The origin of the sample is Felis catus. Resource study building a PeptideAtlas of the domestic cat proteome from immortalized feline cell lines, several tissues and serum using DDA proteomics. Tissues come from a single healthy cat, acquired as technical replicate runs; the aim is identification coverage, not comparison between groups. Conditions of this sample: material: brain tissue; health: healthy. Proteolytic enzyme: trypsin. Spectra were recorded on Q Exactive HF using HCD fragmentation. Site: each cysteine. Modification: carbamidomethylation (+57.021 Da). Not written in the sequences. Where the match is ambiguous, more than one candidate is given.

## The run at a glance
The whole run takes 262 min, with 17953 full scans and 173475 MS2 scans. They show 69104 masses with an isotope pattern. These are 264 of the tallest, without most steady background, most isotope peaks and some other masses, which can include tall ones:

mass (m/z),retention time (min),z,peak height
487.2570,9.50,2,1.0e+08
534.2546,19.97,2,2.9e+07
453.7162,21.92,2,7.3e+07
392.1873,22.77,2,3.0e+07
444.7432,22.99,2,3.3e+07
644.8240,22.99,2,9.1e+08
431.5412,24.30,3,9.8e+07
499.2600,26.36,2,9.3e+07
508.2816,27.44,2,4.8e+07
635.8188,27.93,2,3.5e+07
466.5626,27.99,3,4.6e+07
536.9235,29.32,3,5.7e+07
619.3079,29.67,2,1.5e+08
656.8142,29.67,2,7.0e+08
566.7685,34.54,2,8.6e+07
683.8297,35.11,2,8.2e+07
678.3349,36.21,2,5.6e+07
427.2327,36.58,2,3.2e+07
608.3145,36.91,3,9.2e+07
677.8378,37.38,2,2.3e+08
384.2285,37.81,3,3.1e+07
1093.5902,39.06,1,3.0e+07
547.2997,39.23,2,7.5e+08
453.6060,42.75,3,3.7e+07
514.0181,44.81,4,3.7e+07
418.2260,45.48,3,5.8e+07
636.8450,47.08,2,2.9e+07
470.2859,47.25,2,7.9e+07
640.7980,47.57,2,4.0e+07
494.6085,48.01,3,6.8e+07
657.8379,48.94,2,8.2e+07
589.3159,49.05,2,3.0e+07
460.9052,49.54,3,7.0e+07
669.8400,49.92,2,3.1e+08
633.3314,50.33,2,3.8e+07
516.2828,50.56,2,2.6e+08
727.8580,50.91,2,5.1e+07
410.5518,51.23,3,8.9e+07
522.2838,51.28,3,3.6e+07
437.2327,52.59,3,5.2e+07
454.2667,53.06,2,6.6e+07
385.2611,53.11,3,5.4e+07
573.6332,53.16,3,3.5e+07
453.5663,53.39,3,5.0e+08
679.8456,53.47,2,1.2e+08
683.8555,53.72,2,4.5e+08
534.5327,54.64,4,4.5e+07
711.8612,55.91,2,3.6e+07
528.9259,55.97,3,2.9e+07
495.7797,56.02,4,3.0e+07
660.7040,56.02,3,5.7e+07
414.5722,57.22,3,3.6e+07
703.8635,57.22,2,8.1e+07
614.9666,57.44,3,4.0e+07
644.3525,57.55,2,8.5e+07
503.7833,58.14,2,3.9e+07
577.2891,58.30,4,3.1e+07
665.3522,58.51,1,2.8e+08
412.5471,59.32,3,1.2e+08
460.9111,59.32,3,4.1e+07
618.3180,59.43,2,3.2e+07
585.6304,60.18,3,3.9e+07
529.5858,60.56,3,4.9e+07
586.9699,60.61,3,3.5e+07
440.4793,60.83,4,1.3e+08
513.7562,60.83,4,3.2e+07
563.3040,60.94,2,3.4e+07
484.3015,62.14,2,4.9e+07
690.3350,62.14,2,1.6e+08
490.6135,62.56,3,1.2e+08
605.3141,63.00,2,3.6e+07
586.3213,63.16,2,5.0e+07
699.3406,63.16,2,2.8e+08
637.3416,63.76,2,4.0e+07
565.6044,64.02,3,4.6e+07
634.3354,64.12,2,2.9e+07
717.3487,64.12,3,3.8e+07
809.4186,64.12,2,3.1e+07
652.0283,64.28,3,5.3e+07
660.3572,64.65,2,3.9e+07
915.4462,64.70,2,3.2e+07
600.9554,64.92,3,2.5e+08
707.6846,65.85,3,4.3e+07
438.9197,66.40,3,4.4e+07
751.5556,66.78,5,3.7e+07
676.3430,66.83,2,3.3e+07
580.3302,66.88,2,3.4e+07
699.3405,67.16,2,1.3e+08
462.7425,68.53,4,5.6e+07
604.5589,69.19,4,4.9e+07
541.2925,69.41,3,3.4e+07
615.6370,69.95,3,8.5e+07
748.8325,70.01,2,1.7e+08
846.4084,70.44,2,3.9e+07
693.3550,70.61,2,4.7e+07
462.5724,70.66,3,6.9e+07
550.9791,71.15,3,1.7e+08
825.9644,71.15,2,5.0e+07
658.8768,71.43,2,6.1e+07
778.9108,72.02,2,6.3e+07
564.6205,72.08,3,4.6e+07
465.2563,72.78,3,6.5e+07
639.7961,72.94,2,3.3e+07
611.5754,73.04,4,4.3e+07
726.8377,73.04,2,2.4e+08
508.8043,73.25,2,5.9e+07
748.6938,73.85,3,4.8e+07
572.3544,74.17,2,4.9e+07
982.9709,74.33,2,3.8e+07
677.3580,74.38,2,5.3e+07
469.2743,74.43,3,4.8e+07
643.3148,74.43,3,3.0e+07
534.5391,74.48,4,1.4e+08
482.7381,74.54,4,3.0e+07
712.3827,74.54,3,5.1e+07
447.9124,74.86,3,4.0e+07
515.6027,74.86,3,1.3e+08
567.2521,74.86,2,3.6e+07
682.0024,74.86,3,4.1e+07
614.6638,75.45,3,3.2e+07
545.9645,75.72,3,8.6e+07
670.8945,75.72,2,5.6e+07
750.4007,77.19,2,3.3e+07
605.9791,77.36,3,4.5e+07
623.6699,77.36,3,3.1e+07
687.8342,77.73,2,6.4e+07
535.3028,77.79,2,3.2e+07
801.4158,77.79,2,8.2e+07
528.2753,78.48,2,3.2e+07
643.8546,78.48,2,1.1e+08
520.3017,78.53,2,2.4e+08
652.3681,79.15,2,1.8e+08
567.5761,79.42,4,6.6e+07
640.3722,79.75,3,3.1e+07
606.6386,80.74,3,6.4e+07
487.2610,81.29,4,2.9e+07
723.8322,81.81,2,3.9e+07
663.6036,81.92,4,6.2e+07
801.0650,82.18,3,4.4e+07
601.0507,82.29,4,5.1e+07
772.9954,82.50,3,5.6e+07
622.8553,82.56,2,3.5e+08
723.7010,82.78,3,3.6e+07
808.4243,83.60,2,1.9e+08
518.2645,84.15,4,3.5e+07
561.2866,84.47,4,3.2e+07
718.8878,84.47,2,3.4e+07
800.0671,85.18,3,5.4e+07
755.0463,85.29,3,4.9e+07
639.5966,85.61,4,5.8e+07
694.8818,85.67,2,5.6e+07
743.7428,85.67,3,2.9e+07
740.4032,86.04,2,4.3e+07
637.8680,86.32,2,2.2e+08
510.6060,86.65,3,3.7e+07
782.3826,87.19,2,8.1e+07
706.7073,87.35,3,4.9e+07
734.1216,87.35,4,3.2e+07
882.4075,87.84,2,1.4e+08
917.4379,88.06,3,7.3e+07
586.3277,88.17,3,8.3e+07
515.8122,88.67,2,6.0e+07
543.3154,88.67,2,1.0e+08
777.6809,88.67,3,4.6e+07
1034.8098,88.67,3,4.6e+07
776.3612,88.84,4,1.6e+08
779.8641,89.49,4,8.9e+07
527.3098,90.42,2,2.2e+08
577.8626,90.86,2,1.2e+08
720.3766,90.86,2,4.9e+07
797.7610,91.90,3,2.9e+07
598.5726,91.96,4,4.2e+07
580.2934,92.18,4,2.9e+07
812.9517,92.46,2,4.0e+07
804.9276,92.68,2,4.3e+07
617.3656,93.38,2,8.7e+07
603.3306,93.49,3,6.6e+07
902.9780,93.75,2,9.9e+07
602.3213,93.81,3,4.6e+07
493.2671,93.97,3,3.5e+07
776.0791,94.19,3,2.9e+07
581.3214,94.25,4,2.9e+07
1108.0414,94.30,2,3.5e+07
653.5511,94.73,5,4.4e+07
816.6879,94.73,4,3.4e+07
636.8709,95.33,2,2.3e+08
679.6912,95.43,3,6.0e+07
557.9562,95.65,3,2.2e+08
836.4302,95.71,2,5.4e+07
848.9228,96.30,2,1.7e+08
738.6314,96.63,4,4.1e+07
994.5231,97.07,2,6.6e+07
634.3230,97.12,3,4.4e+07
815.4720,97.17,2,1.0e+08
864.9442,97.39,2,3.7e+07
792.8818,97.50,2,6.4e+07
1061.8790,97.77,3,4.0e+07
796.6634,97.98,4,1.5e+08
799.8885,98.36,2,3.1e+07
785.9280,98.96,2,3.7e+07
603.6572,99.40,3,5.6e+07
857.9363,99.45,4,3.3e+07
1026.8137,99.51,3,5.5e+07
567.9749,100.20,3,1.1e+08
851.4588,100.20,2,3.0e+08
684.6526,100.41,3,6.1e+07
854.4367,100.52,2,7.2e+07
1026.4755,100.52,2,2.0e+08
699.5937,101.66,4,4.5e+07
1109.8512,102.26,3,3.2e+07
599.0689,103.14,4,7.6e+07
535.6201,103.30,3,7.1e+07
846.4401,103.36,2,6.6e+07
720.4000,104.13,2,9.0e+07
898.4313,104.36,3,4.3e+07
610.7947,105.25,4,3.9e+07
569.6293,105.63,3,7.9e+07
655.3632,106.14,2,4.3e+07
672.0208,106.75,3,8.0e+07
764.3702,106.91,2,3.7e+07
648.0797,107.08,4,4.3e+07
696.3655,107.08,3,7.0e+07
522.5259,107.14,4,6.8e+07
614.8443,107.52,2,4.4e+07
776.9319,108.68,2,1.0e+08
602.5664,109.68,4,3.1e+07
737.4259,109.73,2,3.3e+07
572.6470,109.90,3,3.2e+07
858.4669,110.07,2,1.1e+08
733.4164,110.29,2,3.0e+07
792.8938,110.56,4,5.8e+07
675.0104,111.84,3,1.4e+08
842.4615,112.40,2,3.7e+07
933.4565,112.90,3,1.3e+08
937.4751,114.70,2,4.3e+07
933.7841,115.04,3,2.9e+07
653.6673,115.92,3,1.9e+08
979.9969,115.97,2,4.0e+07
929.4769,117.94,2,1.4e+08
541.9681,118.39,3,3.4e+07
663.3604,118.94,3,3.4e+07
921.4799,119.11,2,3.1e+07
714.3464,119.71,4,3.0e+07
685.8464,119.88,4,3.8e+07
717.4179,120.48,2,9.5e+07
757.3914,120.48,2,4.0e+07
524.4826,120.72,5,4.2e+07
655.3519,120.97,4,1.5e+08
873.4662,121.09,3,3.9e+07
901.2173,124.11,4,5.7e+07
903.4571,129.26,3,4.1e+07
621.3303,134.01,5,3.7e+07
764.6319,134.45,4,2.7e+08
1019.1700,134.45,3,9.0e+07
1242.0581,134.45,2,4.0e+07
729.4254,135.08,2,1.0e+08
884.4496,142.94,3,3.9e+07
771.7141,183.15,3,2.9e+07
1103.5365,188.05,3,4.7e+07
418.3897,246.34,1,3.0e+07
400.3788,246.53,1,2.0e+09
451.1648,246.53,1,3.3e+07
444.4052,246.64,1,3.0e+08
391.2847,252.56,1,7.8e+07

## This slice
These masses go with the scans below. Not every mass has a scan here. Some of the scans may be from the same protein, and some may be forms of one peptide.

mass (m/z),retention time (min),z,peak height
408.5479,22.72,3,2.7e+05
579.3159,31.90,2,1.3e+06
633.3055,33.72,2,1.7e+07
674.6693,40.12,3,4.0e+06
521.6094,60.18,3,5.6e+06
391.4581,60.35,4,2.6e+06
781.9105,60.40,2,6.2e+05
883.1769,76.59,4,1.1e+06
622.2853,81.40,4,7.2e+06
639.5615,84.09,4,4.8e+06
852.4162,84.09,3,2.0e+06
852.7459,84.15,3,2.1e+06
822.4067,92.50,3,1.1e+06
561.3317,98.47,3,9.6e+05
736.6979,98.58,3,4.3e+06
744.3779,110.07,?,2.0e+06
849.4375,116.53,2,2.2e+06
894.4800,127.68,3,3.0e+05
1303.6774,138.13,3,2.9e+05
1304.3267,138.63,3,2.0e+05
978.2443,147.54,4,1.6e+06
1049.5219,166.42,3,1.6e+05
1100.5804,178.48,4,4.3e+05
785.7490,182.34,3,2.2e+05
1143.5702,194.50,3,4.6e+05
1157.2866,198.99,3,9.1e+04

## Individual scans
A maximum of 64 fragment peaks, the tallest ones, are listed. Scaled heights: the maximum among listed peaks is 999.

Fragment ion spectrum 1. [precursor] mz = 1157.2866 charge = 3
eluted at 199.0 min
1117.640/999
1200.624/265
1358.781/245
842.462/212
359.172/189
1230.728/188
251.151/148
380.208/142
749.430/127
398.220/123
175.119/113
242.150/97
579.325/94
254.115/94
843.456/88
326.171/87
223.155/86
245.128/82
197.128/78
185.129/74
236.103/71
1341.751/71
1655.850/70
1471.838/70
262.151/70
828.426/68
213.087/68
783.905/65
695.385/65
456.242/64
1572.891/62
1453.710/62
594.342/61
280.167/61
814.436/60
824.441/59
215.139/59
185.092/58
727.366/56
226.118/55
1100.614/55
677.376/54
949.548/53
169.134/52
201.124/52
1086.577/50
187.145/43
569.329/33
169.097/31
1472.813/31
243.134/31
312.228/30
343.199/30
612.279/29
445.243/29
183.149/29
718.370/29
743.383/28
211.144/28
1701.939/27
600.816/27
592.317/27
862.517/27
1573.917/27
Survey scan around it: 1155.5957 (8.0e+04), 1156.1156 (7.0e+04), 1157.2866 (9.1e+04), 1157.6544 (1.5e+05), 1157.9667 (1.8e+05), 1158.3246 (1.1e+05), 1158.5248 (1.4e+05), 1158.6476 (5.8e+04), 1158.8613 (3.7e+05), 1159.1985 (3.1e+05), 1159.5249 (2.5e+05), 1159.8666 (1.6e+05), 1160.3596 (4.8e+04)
Candidate: HIFPVTFPFNPSSLALETIQIPASLGLGFISR
Match confidence: secure
Protein: Myosin VA (MYO5A, A0ABI7XB89)
What each peak is: 169.097: PA internal; 169.134: PV-CO internal; 175.119: y1; 183.149: IP-CO internal; 185.092: PS internal; 185.129: LA internal; 187.145: TI-CO internal; 197.128: PV internal; 201.124: VT internal; 211.144: IP internal; 215.139: TI internal; 223.155: a2; 242.150: IQ internal; 243.134: LE internal; 245.128: y2-NH3; 251.151: b2; 262.151: y2; 343.199: TIQ internal; 359.172: PFN internal; 380.208: b3-H2O; 398.220: b3; 445.243: FPVT internal; 569.329: PSSLAL internal; 579.325: y5; 594.342: b5; 600.816: b10(2+); 677.376: b6-H2O; 695.385: b6; 727.366: b13-H2O(2+); 749.430: y7; 783.905: b14-H2O(2+); 824.441: b7-H2O; 828.426: b15(2+); 842.462: b7; 862.517: y8; 949.548: y9; 1086.577: b9; 1100.614: y11-NH3; 1117.640: y11; 1200.624: b10; 1230.728: y12; 1341.751: y13-NH3; 1358.781: y13; 1453.710: b13-H2O; 1572.891: y15; 1655.850: b15; 1701.939: y16

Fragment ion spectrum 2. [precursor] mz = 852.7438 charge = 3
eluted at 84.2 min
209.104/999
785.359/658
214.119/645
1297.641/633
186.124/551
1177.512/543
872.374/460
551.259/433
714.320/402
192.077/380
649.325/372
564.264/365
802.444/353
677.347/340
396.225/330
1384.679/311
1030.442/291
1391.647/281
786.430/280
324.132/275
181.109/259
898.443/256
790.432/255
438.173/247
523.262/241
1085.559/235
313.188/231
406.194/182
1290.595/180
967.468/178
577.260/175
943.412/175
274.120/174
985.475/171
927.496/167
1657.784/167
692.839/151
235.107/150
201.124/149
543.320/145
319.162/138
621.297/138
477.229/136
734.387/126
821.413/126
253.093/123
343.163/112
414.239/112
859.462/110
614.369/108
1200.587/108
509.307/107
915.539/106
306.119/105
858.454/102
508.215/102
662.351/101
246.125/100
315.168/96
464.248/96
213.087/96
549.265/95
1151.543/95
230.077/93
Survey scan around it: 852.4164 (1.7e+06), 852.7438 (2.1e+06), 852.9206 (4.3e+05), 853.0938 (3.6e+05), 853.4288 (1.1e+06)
Candidate: AHDGGIYAISWSPDGTHLLSASGDK as its M+1 isotope
Match confidence: secure
Protein: WD repeat domain 1 (WDR1, A0ABI7ZXA9)
What each peak is: 181.109: a2; 201.124: IS internal; 209.104: b2; 213.087: PD internal; 230.077: DGG internal; 235.107: YA internal; 253.093: HD internal; 274.120: y6-NH3(2+); 306.119: b3-H2O; 319.162: y3; 324.132: b3; 343.163: DGGI internal; 406.194: y4; 438.173: b5; 464.248: y9(2+); 477.229: y5; 508.215: PDGTH internal; 523.262: a6; 551.259: b6; 564.264: y6; 621.297: PDGTHL internal; 649.325: y13(2+); 677.347: y7; 692.839: y14(2+); 714.320: b7; 785.359: b8; 790.432: y8; 898.443: b9; 927.496: y9; 967.468: b10-H2O; 985.475: b10; 1085.559: y11; 1200.587: y12; 1297.641: y13; 1384.679: y14; 1657.784: y16

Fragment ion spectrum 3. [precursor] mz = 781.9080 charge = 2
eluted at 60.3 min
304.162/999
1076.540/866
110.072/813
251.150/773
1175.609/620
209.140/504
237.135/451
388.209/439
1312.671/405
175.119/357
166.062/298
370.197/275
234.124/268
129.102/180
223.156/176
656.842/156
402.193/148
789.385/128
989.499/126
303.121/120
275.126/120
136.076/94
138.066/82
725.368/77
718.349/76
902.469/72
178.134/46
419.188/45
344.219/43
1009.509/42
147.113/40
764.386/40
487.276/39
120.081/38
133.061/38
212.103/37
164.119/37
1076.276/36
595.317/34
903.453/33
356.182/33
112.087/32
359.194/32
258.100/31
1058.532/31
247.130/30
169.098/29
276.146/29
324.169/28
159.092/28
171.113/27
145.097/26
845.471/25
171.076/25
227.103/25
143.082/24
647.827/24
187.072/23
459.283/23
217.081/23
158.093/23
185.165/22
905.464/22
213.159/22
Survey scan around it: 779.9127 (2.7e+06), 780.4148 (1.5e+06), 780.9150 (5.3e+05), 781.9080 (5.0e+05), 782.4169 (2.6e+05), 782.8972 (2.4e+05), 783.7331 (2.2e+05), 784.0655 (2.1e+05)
Candidate: LHHVSSLAWLDER
Match confidence: secure
Protein: WD repeat domain 1 (WDR1, A0ABI7ZXA9)
What each peak is: 110.072: Imm-H; 112.087: Imm-R-NH3; 158.093: y1-NH3; 159.092: Imm-W; 175.119: y1; 209.140: HV-CO internal; 223.156: a2; 237.135: HV internal; 247.130: HH-CO internal; 251.150: b2; 275.126: HH internal; 304.162: y2; 324.169: HVS internal; 359.194: SSLA internal; 370.197: b3-H2O; 388.209: b3; 419.188: y3; 459.283: a4; 487.276: b4; 647.827: y11-H2O(2+); 656.842: y11(2+); 718.349: y5; 725.368: y12(2+); 789.385: y6; 845.471: b8; 902.469: y7; 989.499: y8; 1058.532: y9-H2O; 1076.540: y9; 1175.609: y10; 1312.671: y11

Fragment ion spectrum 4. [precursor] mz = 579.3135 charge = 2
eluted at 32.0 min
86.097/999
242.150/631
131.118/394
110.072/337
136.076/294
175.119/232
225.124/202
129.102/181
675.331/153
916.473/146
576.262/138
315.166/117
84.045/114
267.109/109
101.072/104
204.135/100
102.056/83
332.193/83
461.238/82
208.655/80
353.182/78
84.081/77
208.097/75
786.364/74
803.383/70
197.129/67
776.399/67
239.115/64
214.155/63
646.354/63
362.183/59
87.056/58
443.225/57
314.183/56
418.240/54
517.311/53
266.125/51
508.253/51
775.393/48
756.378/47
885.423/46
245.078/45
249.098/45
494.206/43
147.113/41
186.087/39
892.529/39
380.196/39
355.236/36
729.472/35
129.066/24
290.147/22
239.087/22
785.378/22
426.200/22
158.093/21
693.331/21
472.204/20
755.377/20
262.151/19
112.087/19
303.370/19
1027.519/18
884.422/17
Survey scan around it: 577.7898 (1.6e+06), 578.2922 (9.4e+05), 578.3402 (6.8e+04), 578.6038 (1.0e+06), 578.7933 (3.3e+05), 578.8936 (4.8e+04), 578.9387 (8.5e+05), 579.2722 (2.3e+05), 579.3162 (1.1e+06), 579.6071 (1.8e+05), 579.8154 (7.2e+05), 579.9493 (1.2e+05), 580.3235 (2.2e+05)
Candidate: LQIQVDEQGK
Match confidence: secure
Protein: NIF system FeS cluster assembly NifU N-terminal domain-containing protein (ISCU, A0ABI8A874)
What each peak is: 84.045: Imm-E-H2O; 84.081: Imm-K-NH3; 86.097: Imm-L/I; 101.072: Imm-Q; 102.056: Imm-E; 129.102: y1-H2O; 147.113: y1; 158.093: QG-CO internal; 186.087: QG internal; 204.135: y2; 214.155: a2; 225.124: b2-NH3; 242.150: b2; 245.078: DE internal; 314.183: y3-H2O; 315.166: y3-NH3; 332.193: y3; 355.236: b3; 443.225: y4-H2O; 461.238: y4; 472.204: QVDE internal; 576.262: y5; 675.331: y6; 785.378: y7-H2O; 786.364: y7-NH3; 803.383: y7; 916.473: y8

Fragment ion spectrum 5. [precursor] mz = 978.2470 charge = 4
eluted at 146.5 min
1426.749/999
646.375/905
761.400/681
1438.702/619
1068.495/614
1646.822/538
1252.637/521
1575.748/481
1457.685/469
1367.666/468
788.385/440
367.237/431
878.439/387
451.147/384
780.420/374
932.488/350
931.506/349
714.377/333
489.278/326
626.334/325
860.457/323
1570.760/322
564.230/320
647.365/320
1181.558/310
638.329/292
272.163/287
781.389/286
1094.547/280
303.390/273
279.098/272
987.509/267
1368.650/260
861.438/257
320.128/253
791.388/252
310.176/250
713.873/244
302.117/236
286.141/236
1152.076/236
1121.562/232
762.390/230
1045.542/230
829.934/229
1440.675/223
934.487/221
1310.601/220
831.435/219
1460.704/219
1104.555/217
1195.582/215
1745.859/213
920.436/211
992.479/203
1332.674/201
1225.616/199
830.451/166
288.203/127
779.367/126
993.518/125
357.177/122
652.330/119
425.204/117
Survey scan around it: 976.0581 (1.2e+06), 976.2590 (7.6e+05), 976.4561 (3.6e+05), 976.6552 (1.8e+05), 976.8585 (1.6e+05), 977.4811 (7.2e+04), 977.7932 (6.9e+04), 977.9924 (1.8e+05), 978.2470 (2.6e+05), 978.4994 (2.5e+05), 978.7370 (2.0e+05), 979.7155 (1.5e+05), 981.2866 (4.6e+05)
Candidate: VLGDYDIKVEQAEFSELN(+0.98)LVAHADGTYAVDMQVLR
Match confidence: uncertain
Other contenders: VLGDYDIKVEQAEFSELNLVAHADGTYAVDMQVLR as its M+1 isotope [outside chance]; VLGDYDIKVEQ(+0.98)AEFSELNLVAHADGTYAVDMQVLR [outside chance]
Protein: Synapsin II (SYN2, A0ABI7WQI1), if the peptide is right
What each peak is (best match): 286.141: LGD internal; 288.203: y2; 357.177: VEQ internal; 451.147: GDYD internal; 646.375: y5; 761.400: y6; 779.367: y14-H2O(2+); 788.385: y14(2+); 860.457: y7; 931.506: y8; 987.509: y18(2+); 1094.547: y9; 1121.562: y30(3+); 1152.076: y21(2+); 1225.616: y22(2+); 1252.637: y11; 1367.666: y12; 1438.702: y13; 1460.704: b13; 1575.748: y14; 1646.822: y15; 1745.859: y16

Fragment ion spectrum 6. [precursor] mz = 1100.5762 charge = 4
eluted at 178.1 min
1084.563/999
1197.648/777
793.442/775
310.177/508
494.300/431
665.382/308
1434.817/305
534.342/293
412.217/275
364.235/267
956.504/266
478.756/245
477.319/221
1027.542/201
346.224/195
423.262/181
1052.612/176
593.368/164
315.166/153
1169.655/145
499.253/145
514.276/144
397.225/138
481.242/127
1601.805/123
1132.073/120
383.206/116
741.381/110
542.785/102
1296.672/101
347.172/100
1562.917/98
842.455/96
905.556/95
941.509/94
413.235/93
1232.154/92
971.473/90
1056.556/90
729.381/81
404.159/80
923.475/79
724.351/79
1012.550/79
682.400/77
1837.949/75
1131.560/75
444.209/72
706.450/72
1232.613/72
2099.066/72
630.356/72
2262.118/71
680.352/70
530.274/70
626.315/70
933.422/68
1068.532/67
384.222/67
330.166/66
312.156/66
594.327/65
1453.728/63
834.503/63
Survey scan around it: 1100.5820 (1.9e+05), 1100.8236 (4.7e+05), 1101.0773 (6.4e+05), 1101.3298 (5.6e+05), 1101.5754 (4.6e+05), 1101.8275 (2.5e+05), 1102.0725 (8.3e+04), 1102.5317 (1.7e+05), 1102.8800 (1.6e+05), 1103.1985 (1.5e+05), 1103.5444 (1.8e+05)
Candidate: HLIIGMQYAGLPSINSLESIYNFCDKPWVFAQLVAIYK
Match confidence: secure
Protein: Synapsin II (SYN2, A0ABI7WQI1)
What each peak is: 310.177: y2; 312.156: SLE-H2O internal; 315.166: SIN internal; 330.166: SLE internal; 346.224: b3-H2O; 347.172: FAQ internal; 364.235: b3; 383.206: PWV internal; 397.225: b7(2+); 404.159: CDK internal; 412.217: PSIN internal; 423.262: y3; 444.209: NSLE internal; 477.319: b4; 478.756: b8(2+); 494.300: y4; 499.253: PSINS internal; 514.276: b9(2+); 530.274: PWVF internal; 534.342: b5; 542.785: b10(2+); 593.368: y5; 665.382: b6; 706.450: y6; 793.442: b7; 834.503: y7; 905.556: y8; 956.504: b8; 1027.542: b9; 1052.612: y9; 1084.563: b10; 1131.560: y18(2+); 1169.655: a11; 1197.648: b11; 1434.817: y12; 1562.917: y13; 1601.805: y27(2+); 1837.949: y15; 2099.066: y17; 2262.118: y18

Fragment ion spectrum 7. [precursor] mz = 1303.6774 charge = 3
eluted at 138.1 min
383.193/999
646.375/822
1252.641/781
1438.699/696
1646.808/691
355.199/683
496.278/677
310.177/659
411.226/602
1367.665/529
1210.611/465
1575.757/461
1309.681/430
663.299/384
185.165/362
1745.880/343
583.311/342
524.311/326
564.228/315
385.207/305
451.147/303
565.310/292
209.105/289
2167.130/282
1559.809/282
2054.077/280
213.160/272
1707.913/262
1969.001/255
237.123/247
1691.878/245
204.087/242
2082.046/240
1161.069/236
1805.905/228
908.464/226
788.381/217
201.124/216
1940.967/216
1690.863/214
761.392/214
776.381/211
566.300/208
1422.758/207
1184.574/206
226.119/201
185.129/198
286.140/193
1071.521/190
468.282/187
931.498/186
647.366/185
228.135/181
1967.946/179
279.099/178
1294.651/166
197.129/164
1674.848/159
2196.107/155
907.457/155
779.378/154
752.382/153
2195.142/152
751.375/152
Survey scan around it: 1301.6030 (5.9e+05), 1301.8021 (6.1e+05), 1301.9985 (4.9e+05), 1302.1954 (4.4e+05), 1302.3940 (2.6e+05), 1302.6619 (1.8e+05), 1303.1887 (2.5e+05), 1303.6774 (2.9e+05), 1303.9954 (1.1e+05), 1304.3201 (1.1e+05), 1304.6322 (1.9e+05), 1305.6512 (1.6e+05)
Candidate: VLGDYDIKVEQAEFSELNLVAHADGTYAVDMQVLR
Match confidence: probable
Protein: Synapsin II (SYN2, A0ABI7WQI1)
What each peak is: 185.165: a2; 213.160: b2; 286.140: LGD internal; 385.207: b4; 451.147: GDYD internal; 646.375: y5; 663.299: b6; 761.392: y6; 776.381: b7; 779.378: y14-H2O(2+); 788.381: y14(2+); 931.498: y8; 1252.641: y11; 1367.665: y12; 1438.699: y13; 1575.757: y14; 1646.808: y15; 1745.880: y16

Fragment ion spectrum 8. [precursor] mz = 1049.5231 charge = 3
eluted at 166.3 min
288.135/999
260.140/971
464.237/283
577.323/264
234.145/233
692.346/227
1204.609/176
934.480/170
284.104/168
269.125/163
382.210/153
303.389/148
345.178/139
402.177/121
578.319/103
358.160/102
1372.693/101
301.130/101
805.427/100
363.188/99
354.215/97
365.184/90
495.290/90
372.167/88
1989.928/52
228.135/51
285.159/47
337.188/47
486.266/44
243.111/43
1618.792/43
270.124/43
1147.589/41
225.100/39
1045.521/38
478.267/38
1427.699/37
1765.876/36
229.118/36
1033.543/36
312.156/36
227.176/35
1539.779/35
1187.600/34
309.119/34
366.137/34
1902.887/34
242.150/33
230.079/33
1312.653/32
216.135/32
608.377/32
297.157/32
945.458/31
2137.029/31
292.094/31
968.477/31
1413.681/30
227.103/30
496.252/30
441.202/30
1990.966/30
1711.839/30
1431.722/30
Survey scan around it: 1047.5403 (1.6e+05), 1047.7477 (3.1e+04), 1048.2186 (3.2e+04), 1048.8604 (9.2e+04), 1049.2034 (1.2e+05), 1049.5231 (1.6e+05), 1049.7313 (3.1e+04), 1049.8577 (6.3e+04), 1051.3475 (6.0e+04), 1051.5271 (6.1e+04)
Candidate: TWNPNGLLLFSHFADN(+0.98)LGNVEIDLTESK as its M+1 isotope
Match confidence: probable
Other contenders: TWNPN(+0.98)GLLLFSHFADNLGNVEIDLTESK as its M+1 isotope [outside chance]
Protein: Contactin-associated protein-like 2 (CNTNAP2, A0ABI7ZAA2)
What each peak is (best match): 216.135: y2-H2O; 225.100: SH internal; 227.176: LL internal; 229.118: N(+0.98)L internal; 234.145: y2; 260.140: a2; 269.125: PNG internal; 270.124: b2-H2O; 285.159: NGL internal; 288.135: b2; 301.130: WN internal; 345.178: y3-H2O; 358.160: EID internal; 363.188: y3; 372.167: FSH internal; 382.210: PNGL internal; 402.177: b3; 464.237: y4; 495.290: PNGLL internal; 577.323: y5; 608.377: PNGLLL internal; 692.346: y6; 805.427: y7; 934.480: y8; 1033.543: y9; 1147.589: y10; 1204.609: y11; 1372.693: y25(2+); 1618.792: y15; 1989.928: y18; 2137.029: y19

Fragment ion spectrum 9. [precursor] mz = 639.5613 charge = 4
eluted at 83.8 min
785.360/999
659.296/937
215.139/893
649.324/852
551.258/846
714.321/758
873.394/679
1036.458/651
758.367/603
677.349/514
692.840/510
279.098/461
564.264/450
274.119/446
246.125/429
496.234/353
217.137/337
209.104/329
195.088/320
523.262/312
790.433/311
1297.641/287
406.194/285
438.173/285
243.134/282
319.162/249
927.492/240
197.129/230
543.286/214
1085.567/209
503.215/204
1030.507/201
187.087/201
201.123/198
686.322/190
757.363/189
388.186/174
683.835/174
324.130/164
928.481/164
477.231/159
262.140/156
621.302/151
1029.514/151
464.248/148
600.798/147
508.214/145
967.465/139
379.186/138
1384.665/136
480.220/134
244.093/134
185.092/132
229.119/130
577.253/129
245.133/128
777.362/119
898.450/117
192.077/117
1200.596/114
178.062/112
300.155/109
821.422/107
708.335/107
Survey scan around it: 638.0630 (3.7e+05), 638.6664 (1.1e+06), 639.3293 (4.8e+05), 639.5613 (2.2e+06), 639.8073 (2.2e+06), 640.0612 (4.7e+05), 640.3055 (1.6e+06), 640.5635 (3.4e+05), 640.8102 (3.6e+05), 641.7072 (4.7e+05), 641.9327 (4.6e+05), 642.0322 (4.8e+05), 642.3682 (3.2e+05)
Candidate: AHDGGIYAISWSPDGTHLLSASGDK
Match confidence: secure
Protein: WD repeat domain 1 (WDR1, A0ABI7ZXA9)
What each peak is: 185.092: SP internal; 195.088: y4-NH3(2+); 201.123: IS internal; 209.104: b2; 262.140: y2; 274.119: y6-NH3(2+); 319.162: y3; 324.130: b3; 388.186: y4-H2O; 406.194: y4; 438.173: b5; 464.248: y9(2+); 477.231: y5; 508.214: PDGTH internal; 523.262: a6; 543.286: y11(2+); 551.258: b6; 564.264: y6; 600.798: y12(2+); 621.302: PDGTHL internal; 649.324: y13(2+); 677.349: y7; 683.835: y14-H2O(2+); 686.322: a7; 692.840: y14(2+); 714.321: b7; 757.363: a8; 777.362: y15-NH3(2+); 785.360: b8; 790.433: y8; 898.450: b9; 927.492: y9; 967.465: b10-H2O; 1085.567: y11; 1200.596: y12; 1297.641: y13; 1384.665: y14

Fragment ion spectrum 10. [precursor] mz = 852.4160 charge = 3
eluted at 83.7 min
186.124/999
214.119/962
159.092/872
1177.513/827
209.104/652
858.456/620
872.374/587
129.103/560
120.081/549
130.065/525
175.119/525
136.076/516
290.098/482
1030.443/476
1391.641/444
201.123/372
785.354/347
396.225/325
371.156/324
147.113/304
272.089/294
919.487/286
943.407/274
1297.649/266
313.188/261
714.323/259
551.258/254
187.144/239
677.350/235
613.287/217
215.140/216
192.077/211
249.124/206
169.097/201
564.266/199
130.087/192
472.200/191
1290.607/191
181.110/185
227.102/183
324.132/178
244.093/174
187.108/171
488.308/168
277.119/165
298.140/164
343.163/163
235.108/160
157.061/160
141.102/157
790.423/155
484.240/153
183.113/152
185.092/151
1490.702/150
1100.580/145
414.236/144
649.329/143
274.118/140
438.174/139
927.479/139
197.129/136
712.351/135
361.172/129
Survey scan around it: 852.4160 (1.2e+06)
The same neutral mass as scan 9, at another charge and at about the same time. The peaks in common include scan 9's b7, b8, y6, y7, y8, y9, y13 and y13(2+).
Candidate: AHDGGIYAISWSPDGTHLLSASGDK
Match confidence: secure
Protein: WD repeat domain 1 (WDR1, A0ABI7ZXA9)
What each peak is: 129.103: y1-H2O; 130.087: y1-NH3; 136.076: Imm-Y; 147.113: y1; 159.092: Imm-W; 181.110: a2; 209.104: b2; 274.118: y6-NH3(2+); 324.132: b3; 343.163: DGGI internal; 371.156: PDGT internal; 438.174: b5; 484.240: b10-H2O(2+); 551.258: b6; 564.266: y6; 649.329: y13(2+); 677.350: y7; 714.323: b7; 785.354: b8; 790.423: y8; 927.479: y9; 1297.649: y13

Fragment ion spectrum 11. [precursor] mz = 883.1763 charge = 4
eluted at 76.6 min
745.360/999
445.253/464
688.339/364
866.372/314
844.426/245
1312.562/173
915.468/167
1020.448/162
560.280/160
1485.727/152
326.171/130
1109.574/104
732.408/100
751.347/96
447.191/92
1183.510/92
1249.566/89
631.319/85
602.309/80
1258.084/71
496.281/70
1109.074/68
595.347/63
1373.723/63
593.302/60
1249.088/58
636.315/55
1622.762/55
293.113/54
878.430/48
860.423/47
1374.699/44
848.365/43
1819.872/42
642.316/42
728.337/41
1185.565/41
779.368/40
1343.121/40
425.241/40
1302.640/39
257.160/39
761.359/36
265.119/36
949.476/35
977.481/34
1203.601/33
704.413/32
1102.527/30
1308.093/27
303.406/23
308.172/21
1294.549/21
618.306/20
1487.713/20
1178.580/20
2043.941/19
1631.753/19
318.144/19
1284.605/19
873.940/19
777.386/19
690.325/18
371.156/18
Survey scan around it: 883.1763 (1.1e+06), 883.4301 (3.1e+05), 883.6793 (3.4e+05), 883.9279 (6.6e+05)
Candidate: KCFSIDDPGYEPEVVAVHPSGETVAVGGADGNVR as its M+1 isotope
Match confidence: probable
Protein: WD repeat domain 1 (WDR1, A0ABI7ZXA9)
What each peak is: 257.160: y2-NH3; 265.119: YE-CO internal; 293.113: YE internal; 308.172: AVH internal; 318.144: PGY internal; 326.171: PEV internal; 371.156: PSGE internal; 425.241: PEVV internal; 445.253: y4; 447.191: PGYE internal; 496.281: PEVVA internal; 560.280: y5; 595.347: PEVVAV internal; 618.306: b5-H2O; 631.319: y6; 636.315: b5; 642.316: y14-H2O(2+); 688.339: y7; 728.337: y8-NH3; 745.360: y8; 751.347: b6; 844.426: y9; 848.365: b7-H2O; 866.372: b7; 878.430: precursor-H2O(4+); 915.468: y10; 1020.448: b9; 1109.074: y23(2+); 1109.574: y23(2+) 13C; 1183.510: b10; 1249.088: b23-H2O(2+); 1249.566: b23-NH3(2+); 1258.084: b23(2+); 1284.605: y14-NH3; 1294.549: b11-H2O; 1312.562: b11; 1343.121: b25(2+); 1485.727: y16; 1622.762: y17; 2043.941: b18

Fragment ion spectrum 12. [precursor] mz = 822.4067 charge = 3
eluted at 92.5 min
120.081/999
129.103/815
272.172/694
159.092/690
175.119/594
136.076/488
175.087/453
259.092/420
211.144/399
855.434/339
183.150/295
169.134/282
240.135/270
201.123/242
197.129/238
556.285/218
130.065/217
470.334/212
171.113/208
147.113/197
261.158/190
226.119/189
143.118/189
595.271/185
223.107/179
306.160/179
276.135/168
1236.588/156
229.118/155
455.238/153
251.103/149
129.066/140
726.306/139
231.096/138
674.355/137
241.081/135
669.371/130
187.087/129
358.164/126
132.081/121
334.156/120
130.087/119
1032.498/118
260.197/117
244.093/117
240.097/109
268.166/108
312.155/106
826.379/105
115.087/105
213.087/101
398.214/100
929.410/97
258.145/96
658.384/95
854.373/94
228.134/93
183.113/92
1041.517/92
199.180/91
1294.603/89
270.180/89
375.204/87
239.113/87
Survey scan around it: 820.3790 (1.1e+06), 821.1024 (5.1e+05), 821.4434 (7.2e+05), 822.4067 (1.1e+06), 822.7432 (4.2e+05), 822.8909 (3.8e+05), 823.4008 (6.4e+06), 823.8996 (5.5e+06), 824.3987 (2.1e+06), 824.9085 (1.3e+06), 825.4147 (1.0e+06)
Candidate: EKFGAVFLWDSGSSVGEITGHNK
Match confidence: probable
Protein: WD repeat domain 1 (WDR1, A0ABI7ZXA9)
What each peak is: 120.081: Imm-F; 129.103: y1-H2O; 130.087: y1-NH3; 147.113: y1; 159.092: Imm-W; 223.107: b4-NH3(2+); 228.134: GAV internal; 240.135: b2-H2O; 258.145: b2; 261.158: y2; 276.135: FGA internal; 375.204: FGAV internal; 398.214: y3; 455.238: y4; 556.285: y5; 669.371: y6; 855.434: y8

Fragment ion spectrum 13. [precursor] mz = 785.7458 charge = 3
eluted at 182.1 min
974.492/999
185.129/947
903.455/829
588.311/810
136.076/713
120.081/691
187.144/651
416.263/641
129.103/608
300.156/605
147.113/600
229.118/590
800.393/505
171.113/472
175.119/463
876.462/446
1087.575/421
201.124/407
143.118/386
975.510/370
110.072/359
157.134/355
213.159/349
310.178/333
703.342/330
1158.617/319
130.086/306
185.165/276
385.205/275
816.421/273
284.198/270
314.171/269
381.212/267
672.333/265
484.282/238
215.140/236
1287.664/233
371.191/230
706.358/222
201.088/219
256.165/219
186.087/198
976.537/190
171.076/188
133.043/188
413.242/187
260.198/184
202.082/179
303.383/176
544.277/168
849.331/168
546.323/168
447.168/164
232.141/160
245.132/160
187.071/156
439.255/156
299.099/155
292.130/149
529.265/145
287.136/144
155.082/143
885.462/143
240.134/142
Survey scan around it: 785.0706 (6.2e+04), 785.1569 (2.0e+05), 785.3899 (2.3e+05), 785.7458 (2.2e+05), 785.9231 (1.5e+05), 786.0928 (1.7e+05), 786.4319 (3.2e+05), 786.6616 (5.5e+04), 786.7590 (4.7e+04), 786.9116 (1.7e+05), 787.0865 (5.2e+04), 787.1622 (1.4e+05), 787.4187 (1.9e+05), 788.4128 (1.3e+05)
Candidate: IDNSVLVLMVGLSTIGAGAYAYK
Match confidence: probable
Protein: Apoptosis inducing factor mitochondria associated 1 (AIFM1, A0ABI7W2A8)
What each peak is: 129.103: y1-H2O; 130.086: y1-NH3; 136.076: Imm-Y; 147.113: y1; 201.124: a2; 229.118: b2; 310.178: y2; 381.212: y3; 529.265: b5; 544.277: y4; 672.333: y6; 800.393: y8
Further peaks fit a co-eluting peptide: LAVEALASLDGDLAGR, charge 2, m/z 785.92; its peaks: 175.119: y1; 185.129: b2; 232.141: y2; 284.198: b3; 413.242: b4; 416.263: y4; 588.311: y6; 703.342: y7; 816.421: y8; 903.455: y9; 974.492: y10; 1087.575: y11; 1158.617: y12

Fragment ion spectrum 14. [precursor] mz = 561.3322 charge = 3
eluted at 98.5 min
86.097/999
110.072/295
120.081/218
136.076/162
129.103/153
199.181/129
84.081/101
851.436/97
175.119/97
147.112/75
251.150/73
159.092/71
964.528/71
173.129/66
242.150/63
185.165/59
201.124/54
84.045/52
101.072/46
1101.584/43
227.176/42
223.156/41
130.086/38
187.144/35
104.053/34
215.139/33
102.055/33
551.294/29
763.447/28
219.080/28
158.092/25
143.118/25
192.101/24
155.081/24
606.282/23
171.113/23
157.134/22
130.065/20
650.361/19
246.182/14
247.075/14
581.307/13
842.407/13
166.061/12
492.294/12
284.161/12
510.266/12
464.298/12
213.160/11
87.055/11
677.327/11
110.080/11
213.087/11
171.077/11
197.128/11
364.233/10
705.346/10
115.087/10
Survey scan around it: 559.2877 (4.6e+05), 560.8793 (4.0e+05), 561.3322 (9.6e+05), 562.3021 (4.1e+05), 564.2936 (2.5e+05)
Candidate: ILAGILHLGNVAFTSR
Match confidence: probable
Protein: Myosin VA (MYO5A, A0ABI7XB89)
What each peak is: 86.097: Imm-L/I; 87.055: Imm-N; 110.072: Imm-H; 120.081: Imm-F; 143.118: GI-CO internal; 158.092: y1-NH3; 171.113: GI internal; 175.119: y1; 199.181: a2; 223.156: LH-CO internal; 227.176: b2; 242.150: LAG internal; 251.150: LH internal; 364.233: ILH internal; 510.266: y4; 551.294: y10(2+); 581.307: y5; 851.436: y8; 964.528: y9; 1101.584: y10

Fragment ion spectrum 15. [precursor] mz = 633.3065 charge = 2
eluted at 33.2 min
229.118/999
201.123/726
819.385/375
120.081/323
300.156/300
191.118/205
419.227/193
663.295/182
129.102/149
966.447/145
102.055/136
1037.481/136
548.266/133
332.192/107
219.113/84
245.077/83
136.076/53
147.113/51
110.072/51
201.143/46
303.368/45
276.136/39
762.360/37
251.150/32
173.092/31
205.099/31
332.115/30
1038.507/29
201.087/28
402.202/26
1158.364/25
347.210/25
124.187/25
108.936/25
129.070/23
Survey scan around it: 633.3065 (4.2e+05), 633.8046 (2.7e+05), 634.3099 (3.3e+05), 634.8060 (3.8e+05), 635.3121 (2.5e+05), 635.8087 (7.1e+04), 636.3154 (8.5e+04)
Candidate: DIATMQ(+0.98)LCANK
Match confidence: outside chance
Other contenders: RLDFADESANK [outside chance]
Protein: Copine family member 9 (CPNE9, A0ABI7W0F6), if the peptide is right
What each peak is (best match): 129.102: y1-H2O; 147.113: y1; 173.092: AT internal; 201.123: a2; 229.118: b2; 300.156: b3; 332.192: y3; 966.447: y8; 1037.481: y9

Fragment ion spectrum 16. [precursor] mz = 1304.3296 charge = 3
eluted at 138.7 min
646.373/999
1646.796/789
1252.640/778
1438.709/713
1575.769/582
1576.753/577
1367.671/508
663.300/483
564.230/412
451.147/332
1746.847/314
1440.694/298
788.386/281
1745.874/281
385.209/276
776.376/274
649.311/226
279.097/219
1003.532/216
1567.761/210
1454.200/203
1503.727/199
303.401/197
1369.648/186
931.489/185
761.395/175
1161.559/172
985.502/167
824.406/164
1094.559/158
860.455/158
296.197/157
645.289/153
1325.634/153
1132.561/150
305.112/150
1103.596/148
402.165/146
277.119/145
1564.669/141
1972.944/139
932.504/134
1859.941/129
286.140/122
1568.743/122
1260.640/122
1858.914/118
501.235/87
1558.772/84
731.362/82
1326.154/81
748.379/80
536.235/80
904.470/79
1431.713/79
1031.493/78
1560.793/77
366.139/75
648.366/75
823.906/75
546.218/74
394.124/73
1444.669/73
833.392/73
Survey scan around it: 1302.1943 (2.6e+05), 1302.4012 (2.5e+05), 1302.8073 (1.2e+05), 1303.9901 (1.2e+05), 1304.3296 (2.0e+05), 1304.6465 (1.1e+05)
Candidate: VLGDYDIKVEQAEFSELN(+0.98)LVAHADGTYAVDMQVLR as its M+1 isotope
Match confidence: favoured
Other contenders: VLGDYDIKVEQ(+0.98)AEFSELNLVAHADGTYAVDMQVLR as its M+1 isotope [outside chance]
Protein: Synapsin II (SYN2, A0ABI7WQI1)
What each peak is (best match): 277.119: EF internal; 279.097: DY internal; 286.140: LGD internal; 385.209: b4; 394.124: DYD internal; 451.147: GDYD internal; 645.289: b6-H2O; 646.373: y5; 663.300: b6; 761.395: y6; 776.376: b7; 788.386: y14(2+); 823.906: y15(2+); 824.406: y15(2+) 13C; 860.455: y7; 904.470: b8; 931.489: y8; 1003.532: b9; 1094.559: y9; 1132.561: b20(2+); 1252.640: y11; 1260.640: b11; 1325.634: y24(2+); 1367.671: y12; 1438.709: y13; 1454.200: y26(2+); 1503.727: y27(2+); 1558.772: y28-H2O(2+); 1567.761: y28(2+); 1575.769: y14; 1646.796: y15; 1745.874: y16; 1858.914: y17

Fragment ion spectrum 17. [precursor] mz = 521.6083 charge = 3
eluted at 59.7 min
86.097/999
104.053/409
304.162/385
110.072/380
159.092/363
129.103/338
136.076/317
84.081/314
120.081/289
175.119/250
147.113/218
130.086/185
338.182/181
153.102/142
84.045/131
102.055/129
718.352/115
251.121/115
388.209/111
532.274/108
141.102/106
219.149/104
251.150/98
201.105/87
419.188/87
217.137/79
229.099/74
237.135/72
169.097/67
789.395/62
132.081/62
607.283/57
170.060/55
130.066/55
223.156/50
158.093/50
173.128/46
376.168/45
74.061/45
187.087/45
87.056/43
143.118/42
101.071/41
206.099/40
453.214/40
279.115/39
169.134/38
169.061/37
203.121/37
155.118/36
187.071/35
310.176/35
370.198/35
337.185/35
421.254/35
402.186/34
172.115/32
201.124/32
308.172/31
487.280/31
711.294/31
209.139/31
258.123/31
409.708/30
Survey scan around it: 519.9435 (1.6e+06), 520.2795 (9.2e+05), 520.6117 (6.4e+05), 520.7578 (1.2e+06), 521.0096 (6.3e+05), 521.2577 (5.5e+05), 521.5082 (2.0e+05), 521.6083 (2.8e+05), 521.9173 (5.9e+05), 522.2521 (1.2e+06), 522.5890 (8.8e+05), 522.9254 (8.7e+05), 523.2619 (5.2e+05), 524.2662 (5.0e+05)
The same neutral mass as scan 3, in a different charge state. Shared peaks include that scan's b2, b3, b4, y1, y2, y3, y5 and y6.
Candidate: LHHVSSLAWLDER
Match confidence: secure
Protein: WD repeat domain 1 (WDR1, A0ABI7ZXA9)
What each peak is: 84.045: Imm-E-H2O; 86.097: Imm-L/I; 102.055: Imm-E; 110.072: Imm-H; 158.093: y1-NH3; 159.092: Imm-W; 173.128: SL-CO internal; 175.119: y1; 201.124: SL internal; 209.139: HV-CO internal; 223.156: a2; 237.135: HV internal; 251.150: b2; 258.123: y4-NH3(2+); 304.162: y2; 370.198: b3-H2O; 388.209: b3; 419.188: y3; 487.280: b4; 532.274: y4; 718.352: y5; 789.395: y6

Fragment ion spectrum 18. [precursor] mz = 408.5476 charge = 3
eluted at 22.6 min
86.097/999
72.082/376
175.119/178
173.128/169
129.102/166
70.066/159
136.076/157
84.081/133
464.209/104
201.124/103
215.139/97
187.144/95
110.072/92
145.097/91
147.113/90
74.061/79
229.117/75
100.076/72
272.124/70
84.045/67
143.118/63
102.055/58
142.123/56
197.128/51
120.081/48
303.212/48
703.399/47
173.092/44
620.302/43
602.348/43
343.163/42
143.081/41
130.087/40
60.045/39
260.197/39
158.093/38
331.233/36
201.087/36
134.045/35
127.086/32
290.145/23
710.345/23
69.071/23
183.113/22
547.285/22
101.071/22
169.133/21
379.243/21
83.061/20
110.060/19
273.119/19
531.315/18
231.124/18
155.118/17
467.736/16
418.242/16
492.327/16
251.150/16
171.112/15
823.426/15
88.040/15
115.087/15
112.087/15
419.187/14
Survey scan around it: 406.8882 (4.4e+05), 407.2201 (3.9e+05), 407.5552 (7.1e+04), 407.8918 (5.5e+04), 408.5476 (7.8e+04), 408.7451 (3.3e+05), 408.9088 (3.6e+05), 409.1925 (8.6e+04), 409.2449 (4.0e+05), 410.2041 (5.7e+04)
Candidate: ATVELYEDRK
Match confidence: secure
Protein: Protein-serine/threonine kinase (PDK3, A0ABI7YB08)
What each peak is: 72.082: Imm-V; 74.061: y1(2+); 84.045: Imm-E-H2O; 84.081: Imm-K-NH3; 86.097: Imm-L/I; 88.040: Imm-D; 102.055: Imm-E; 112.087: Imm-R-NH3; 129.102: y1-H2O; 130.087: y1-NH3; 136.076: Imm-Y; 145.097: a2; 147.113: y1; 173.092: b2; 173.128: TV-CO internal; 183.113: TV-H2O internal; 201.124: TV internal; 229.117: VE internal; 303.212: y2; 418.242: y3; 467.736: y7-H2O(2+); 547.285: y4; 710.345: y5; 823.426: y6

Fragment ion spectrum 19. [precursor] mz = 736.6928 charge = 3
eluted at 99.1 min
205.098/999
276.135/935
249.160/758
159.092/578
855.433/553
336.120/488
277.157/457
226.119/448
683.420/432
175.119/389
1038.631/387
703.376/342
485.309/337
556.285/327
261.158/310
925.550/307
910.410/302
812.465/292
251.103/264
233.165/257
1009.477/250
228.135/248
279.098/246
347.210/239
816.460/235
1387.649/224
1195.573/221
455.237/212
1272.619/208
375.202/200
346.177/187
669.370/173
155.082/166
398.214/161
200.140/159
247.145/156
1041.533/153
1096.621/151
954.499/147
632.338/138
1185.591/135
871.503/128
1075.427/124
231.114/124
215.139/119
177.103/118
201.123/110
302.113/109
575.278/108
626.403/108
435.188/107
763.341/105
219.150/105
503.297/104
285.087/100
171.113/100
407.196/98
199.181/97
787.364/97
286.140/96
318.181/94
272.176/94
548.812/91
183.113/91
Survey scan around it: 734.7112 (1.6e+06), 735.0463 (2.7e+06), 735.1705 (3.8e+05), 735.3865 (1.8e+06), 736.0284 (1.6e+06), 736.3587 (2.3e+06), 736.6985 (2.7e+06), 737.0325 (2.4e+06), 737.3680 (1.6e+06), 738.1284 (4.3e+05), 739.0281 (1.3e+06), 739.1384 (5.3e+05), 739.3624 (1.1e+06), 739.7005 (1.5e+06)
Against scan 12, the neutral mass is about 257.14 Da lighter. Recurring here: that scan's y2, y3, y4, y5, y6 and y8.
Candidate: FGAVFLWDSGSSVGEITGHNK
Match confidence: secure
Protein: WD repeat domain 1 (WDR1, A0ABI7ZXA9)
What each peak is: 159.092: Imm-W; 177.103: a2; 205.098: b2; 228.135: GAV internal; 261.158: y2; 276.135: b3; 286.140: VGE internal; 318.181: AVF internal; 347.210: a4; 375.202: b4; 398.214: y3; 455.237: y4; 556.285: y5; 669.370: y6; 787.364: y15(2+); 855.433: y8; 954.499: y9; 1041.533: y10; 1185.591: y12; 1272.619: y13; 1387.649: y14

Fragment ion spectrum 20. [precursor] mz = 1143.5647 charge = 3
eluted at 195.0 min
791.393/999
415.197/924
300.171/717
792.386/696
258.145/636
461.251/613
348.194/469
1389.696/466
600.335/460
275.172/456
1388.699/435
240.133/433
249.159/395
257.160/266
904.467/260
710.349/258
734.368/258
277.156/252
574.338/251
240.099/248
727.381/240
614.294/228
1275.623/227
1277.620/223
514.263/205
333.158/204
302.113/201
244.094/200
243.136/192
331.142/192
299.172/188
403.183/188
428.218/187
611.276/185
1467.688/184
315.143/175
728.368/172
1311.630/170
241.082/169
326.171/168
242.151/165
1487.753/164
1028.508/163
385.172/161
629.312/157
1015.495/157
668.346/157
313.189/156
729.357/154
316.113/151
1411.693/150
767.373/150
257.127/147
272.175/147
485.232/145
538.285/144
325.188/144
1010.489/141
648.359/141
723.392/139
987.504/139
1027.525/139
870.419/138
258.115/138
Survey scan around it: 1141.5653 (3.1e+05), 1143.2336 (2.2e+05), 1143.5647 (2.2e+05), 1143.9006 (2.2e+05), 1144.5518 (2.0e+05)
Candidate: IWDVNVN(+0.98)SVVSTFTMGSTVLDQQLGCLWQK as its M+2 isotope
Match confidence: uncertain
Other contenders: IWDVN(+0.98)VNSVVSTFTMGSTVLDQQLGCLWQK as its M+2 isotope [outside chance]; IWDVNVNSVVSTFTMGSTVLDQQLGCLWQK as its M+3 isotope [outside chance]
Either deamidation, or the instrument picked a heavier isotope.
Protein: WD repeat domain 1 (WDR1, A0ABI7ZXA9)
What each peak is (best match): 242.151: QL internal; 244.094: DQ internal; 257.127: QQ internal; 257.160: y2-H2O; 258.145: y2-NH3; 272.175: a2; 275.172: y2; 299.172: QLG internal; 300.171: b2; 302.113: WD internal; 313.189: VNV internal; 331.142: LGC internal; 415.197: b3; 461.251: y3; 514.263: b4; 574.338: y4; 611.276: b5-NH3; 629.312: y10-H2O(2+); 710.349: b6-NH3; 727.381: b6; 734.368: y5; 791.393: y6; 904.467: y7; 1010.489: b9-H2O; 1015.495: y8-NH3; 1028.508: b9; 1275.623: y10; 1388.699: y11; 1389.696: y11 13C; 1487.753: y12

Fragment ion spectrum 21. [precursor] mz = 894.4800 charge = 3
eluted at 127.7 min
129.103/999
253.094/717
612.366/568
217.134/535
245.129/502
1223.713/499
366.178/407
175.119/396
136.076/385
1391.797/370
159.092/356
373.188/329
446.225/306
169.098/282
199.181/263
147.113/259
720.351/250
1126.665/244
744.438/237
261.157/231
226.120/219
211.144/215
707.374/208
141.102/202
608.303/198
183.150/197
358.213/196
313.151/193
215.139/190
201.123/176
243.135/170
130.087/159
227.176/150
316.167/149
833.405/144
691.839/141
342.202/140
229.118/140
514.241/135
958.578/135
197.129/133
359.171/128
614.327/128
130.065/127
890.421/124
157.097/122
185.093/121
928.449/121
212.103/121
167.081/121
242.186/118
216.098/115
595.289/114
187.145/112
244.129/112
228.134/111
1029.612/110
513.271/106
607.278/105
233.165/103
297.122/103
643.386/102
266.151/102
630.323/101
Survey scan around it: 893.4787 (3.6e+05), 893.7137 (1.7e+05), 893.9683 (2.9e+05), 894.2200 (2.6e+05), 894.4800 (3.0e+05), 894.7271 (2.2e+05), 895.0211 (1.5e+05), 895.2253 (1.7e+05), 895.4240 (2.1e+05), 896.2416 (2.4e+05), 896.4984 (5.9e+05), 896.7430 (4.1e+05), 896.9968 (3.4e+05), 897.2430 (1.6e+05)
Candidate: QVPGIKFSIRPQQPYNDLPPGSSR
Match confidence: uncertain
Other contenders: MVSVQITLNNTTDRKIENIHIGGK [outside chance]
Different peptides fit this precursor.
Protein: Carbohydrate sulfotransferase (CHST8, A0ABI7WZF0), if the peptide is right
What each peak is (best match): 136.076: Imm-Y; 175.119: y1; 228.134: b2; 245.129: y2-NH3; 612.366: b11(2+); 1126.665: b10; 1223.713: b11

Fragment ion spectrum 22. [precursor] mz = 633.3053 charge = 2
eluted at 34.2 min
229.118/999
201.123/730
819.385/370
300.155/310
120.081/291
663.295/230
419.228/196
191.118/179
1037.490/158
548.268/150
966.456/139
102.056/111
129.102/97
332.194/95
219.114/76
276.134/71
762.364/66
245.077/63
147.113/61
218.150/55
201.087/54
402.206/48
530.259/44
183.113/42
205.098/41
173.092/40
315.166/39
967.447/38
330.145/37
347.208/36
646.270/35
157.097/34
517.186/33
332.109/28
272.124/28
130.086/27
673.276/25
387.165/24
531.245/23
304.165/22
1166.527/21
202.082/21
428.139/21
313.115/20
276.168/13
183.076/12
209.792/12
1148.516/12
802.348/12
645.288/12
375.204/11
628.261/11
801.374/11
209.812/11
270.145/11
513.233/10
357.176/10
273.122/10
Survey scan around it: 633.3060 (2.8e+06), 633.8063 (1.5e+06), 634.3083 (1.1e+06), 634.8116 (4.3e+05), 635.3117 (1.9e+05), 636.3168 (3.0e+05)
Candidate: RLDFADESANK
Match confidence: favoured
What each peak is: 102.056: Imm-E; 120.081: Imm-F; 129.102: y1-H2O; 130.086: y1-NH3; 147.113: y1; 273.122: SAN internal; 315.166: y3-NH3; 332.109: DES internal; 332.194: y3; 402.206: y4-NH3; 419.228: y4; 530.259: y5-H2O; 531.245: y5-NH3; 548.268: y5; 645.288: y6-H2O; 646.270: y6-NH3; 663.295: y6

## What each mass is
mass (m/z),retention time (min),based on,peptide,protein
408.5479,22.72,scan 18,ATVELYEDRK,PDK3
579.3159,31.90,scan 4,LQIQVDEQGK,ISCU
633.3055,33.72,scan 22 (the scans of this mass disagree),RLDFADESANK (uncertain),-
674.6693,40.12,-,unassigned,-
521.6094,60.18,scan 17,LHHVSSLAWLDER,WDR1
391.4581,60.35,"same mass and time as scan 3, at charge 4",LHHVSSLAWLDER,WDR1
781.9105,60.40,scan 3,LHHVSSLAWLDER,WDR1
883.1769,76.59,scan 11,KCFSIDDPGYEPEVVAVHPSGETVAVGGADGNVR as its M+1 isotope,WDR1
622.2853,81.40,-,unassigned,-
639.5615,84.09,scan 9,AHDGGIYAISWSPDGTHLLSASGDK,WDR1
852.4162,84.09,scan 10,AHDGGIYAISWSPDGTHLLSASGDK,WDR1
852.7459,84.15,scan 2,AHDGGIYAISWSPDGTHLLSASGDK as its M+1 isotope,WDR1
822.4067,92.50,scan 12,EKFGAVFLWDSGSSVGEITGHNK,WDR1
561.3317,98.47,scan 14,ILAGILHLGNVAFTSR,MYO5A
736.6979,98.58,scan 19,FGAVFLWDSGSSVGEITGHNK,WDR1
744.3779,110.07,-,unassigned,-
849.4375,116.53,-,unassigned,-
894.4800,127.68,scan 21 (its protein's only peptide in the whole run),QVPGIKFSIRPQQPYNDLPPGSSR (only a guess),"CHST8, if the peptide is right (rests on one peptide)"
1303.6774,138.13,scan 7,VLGDYDIKVEQAEFSELNLVAHADGTYAVDMQVLR,SYN2
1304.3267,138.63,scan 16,VLGDYDIKVEQAEFSELN(+0.98)LVAHADGTYAVDMQVLR as its M+1 isotope (uncertain),SYN2
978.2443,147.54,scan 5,VLGDYDIKVEQAEFSELN(+0.98)LVAHADGTYAVDMQVLR (uncertain),"SYN2, if the peptide is right"
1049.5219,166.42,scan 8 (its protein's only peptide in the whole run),TWNPNGLLLFSHFADN(+0.98)LGNVEIDLTESK as its M+1 isotope,CNTNAP2 (rests on one peptide)
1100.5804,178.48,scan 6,HLIIGMQYAGLPSINSLESIYNFCDKPWVFAQLVAIYK,SYN2
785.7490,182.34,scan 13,IDNSVLVLMVGLSTIGAGAYAYK,AIFM1
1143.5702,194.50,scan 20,IWDVNVN(+0.98)SVVSTFTMGSTVLDQQLGCLWQK as its M+2 isotope (uncertain),WDR1
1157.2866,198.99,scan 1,HIFPVTFPFNPSSLALETIQIPASLGLGFISR,MYO5A

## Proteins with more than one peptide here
- Scans 1 and 14: 2 peptides of Myosin VA (MYO5A, A0ABI7XB89). These scans cover residues 328-343 and 1848-1879 of its 1880 residues.
- Scans 2, 3, 9, 10, 11, 12, 17, 19 and 20: 6 peptides of WD repeat domain 1 (WDR1, A0ABI7ZXA9). These scans cover residues 125-147, 232-256, 260-289, 437-470 and 576-588 of its 606 residues.
- Scans 6, 7 and 16: 2 peptides of Synapsin II (SYN2, A0ABI7WQI1). These scans cover residues 140-174 and 205-242 of its 551 residues. Scan 5 may belong here too.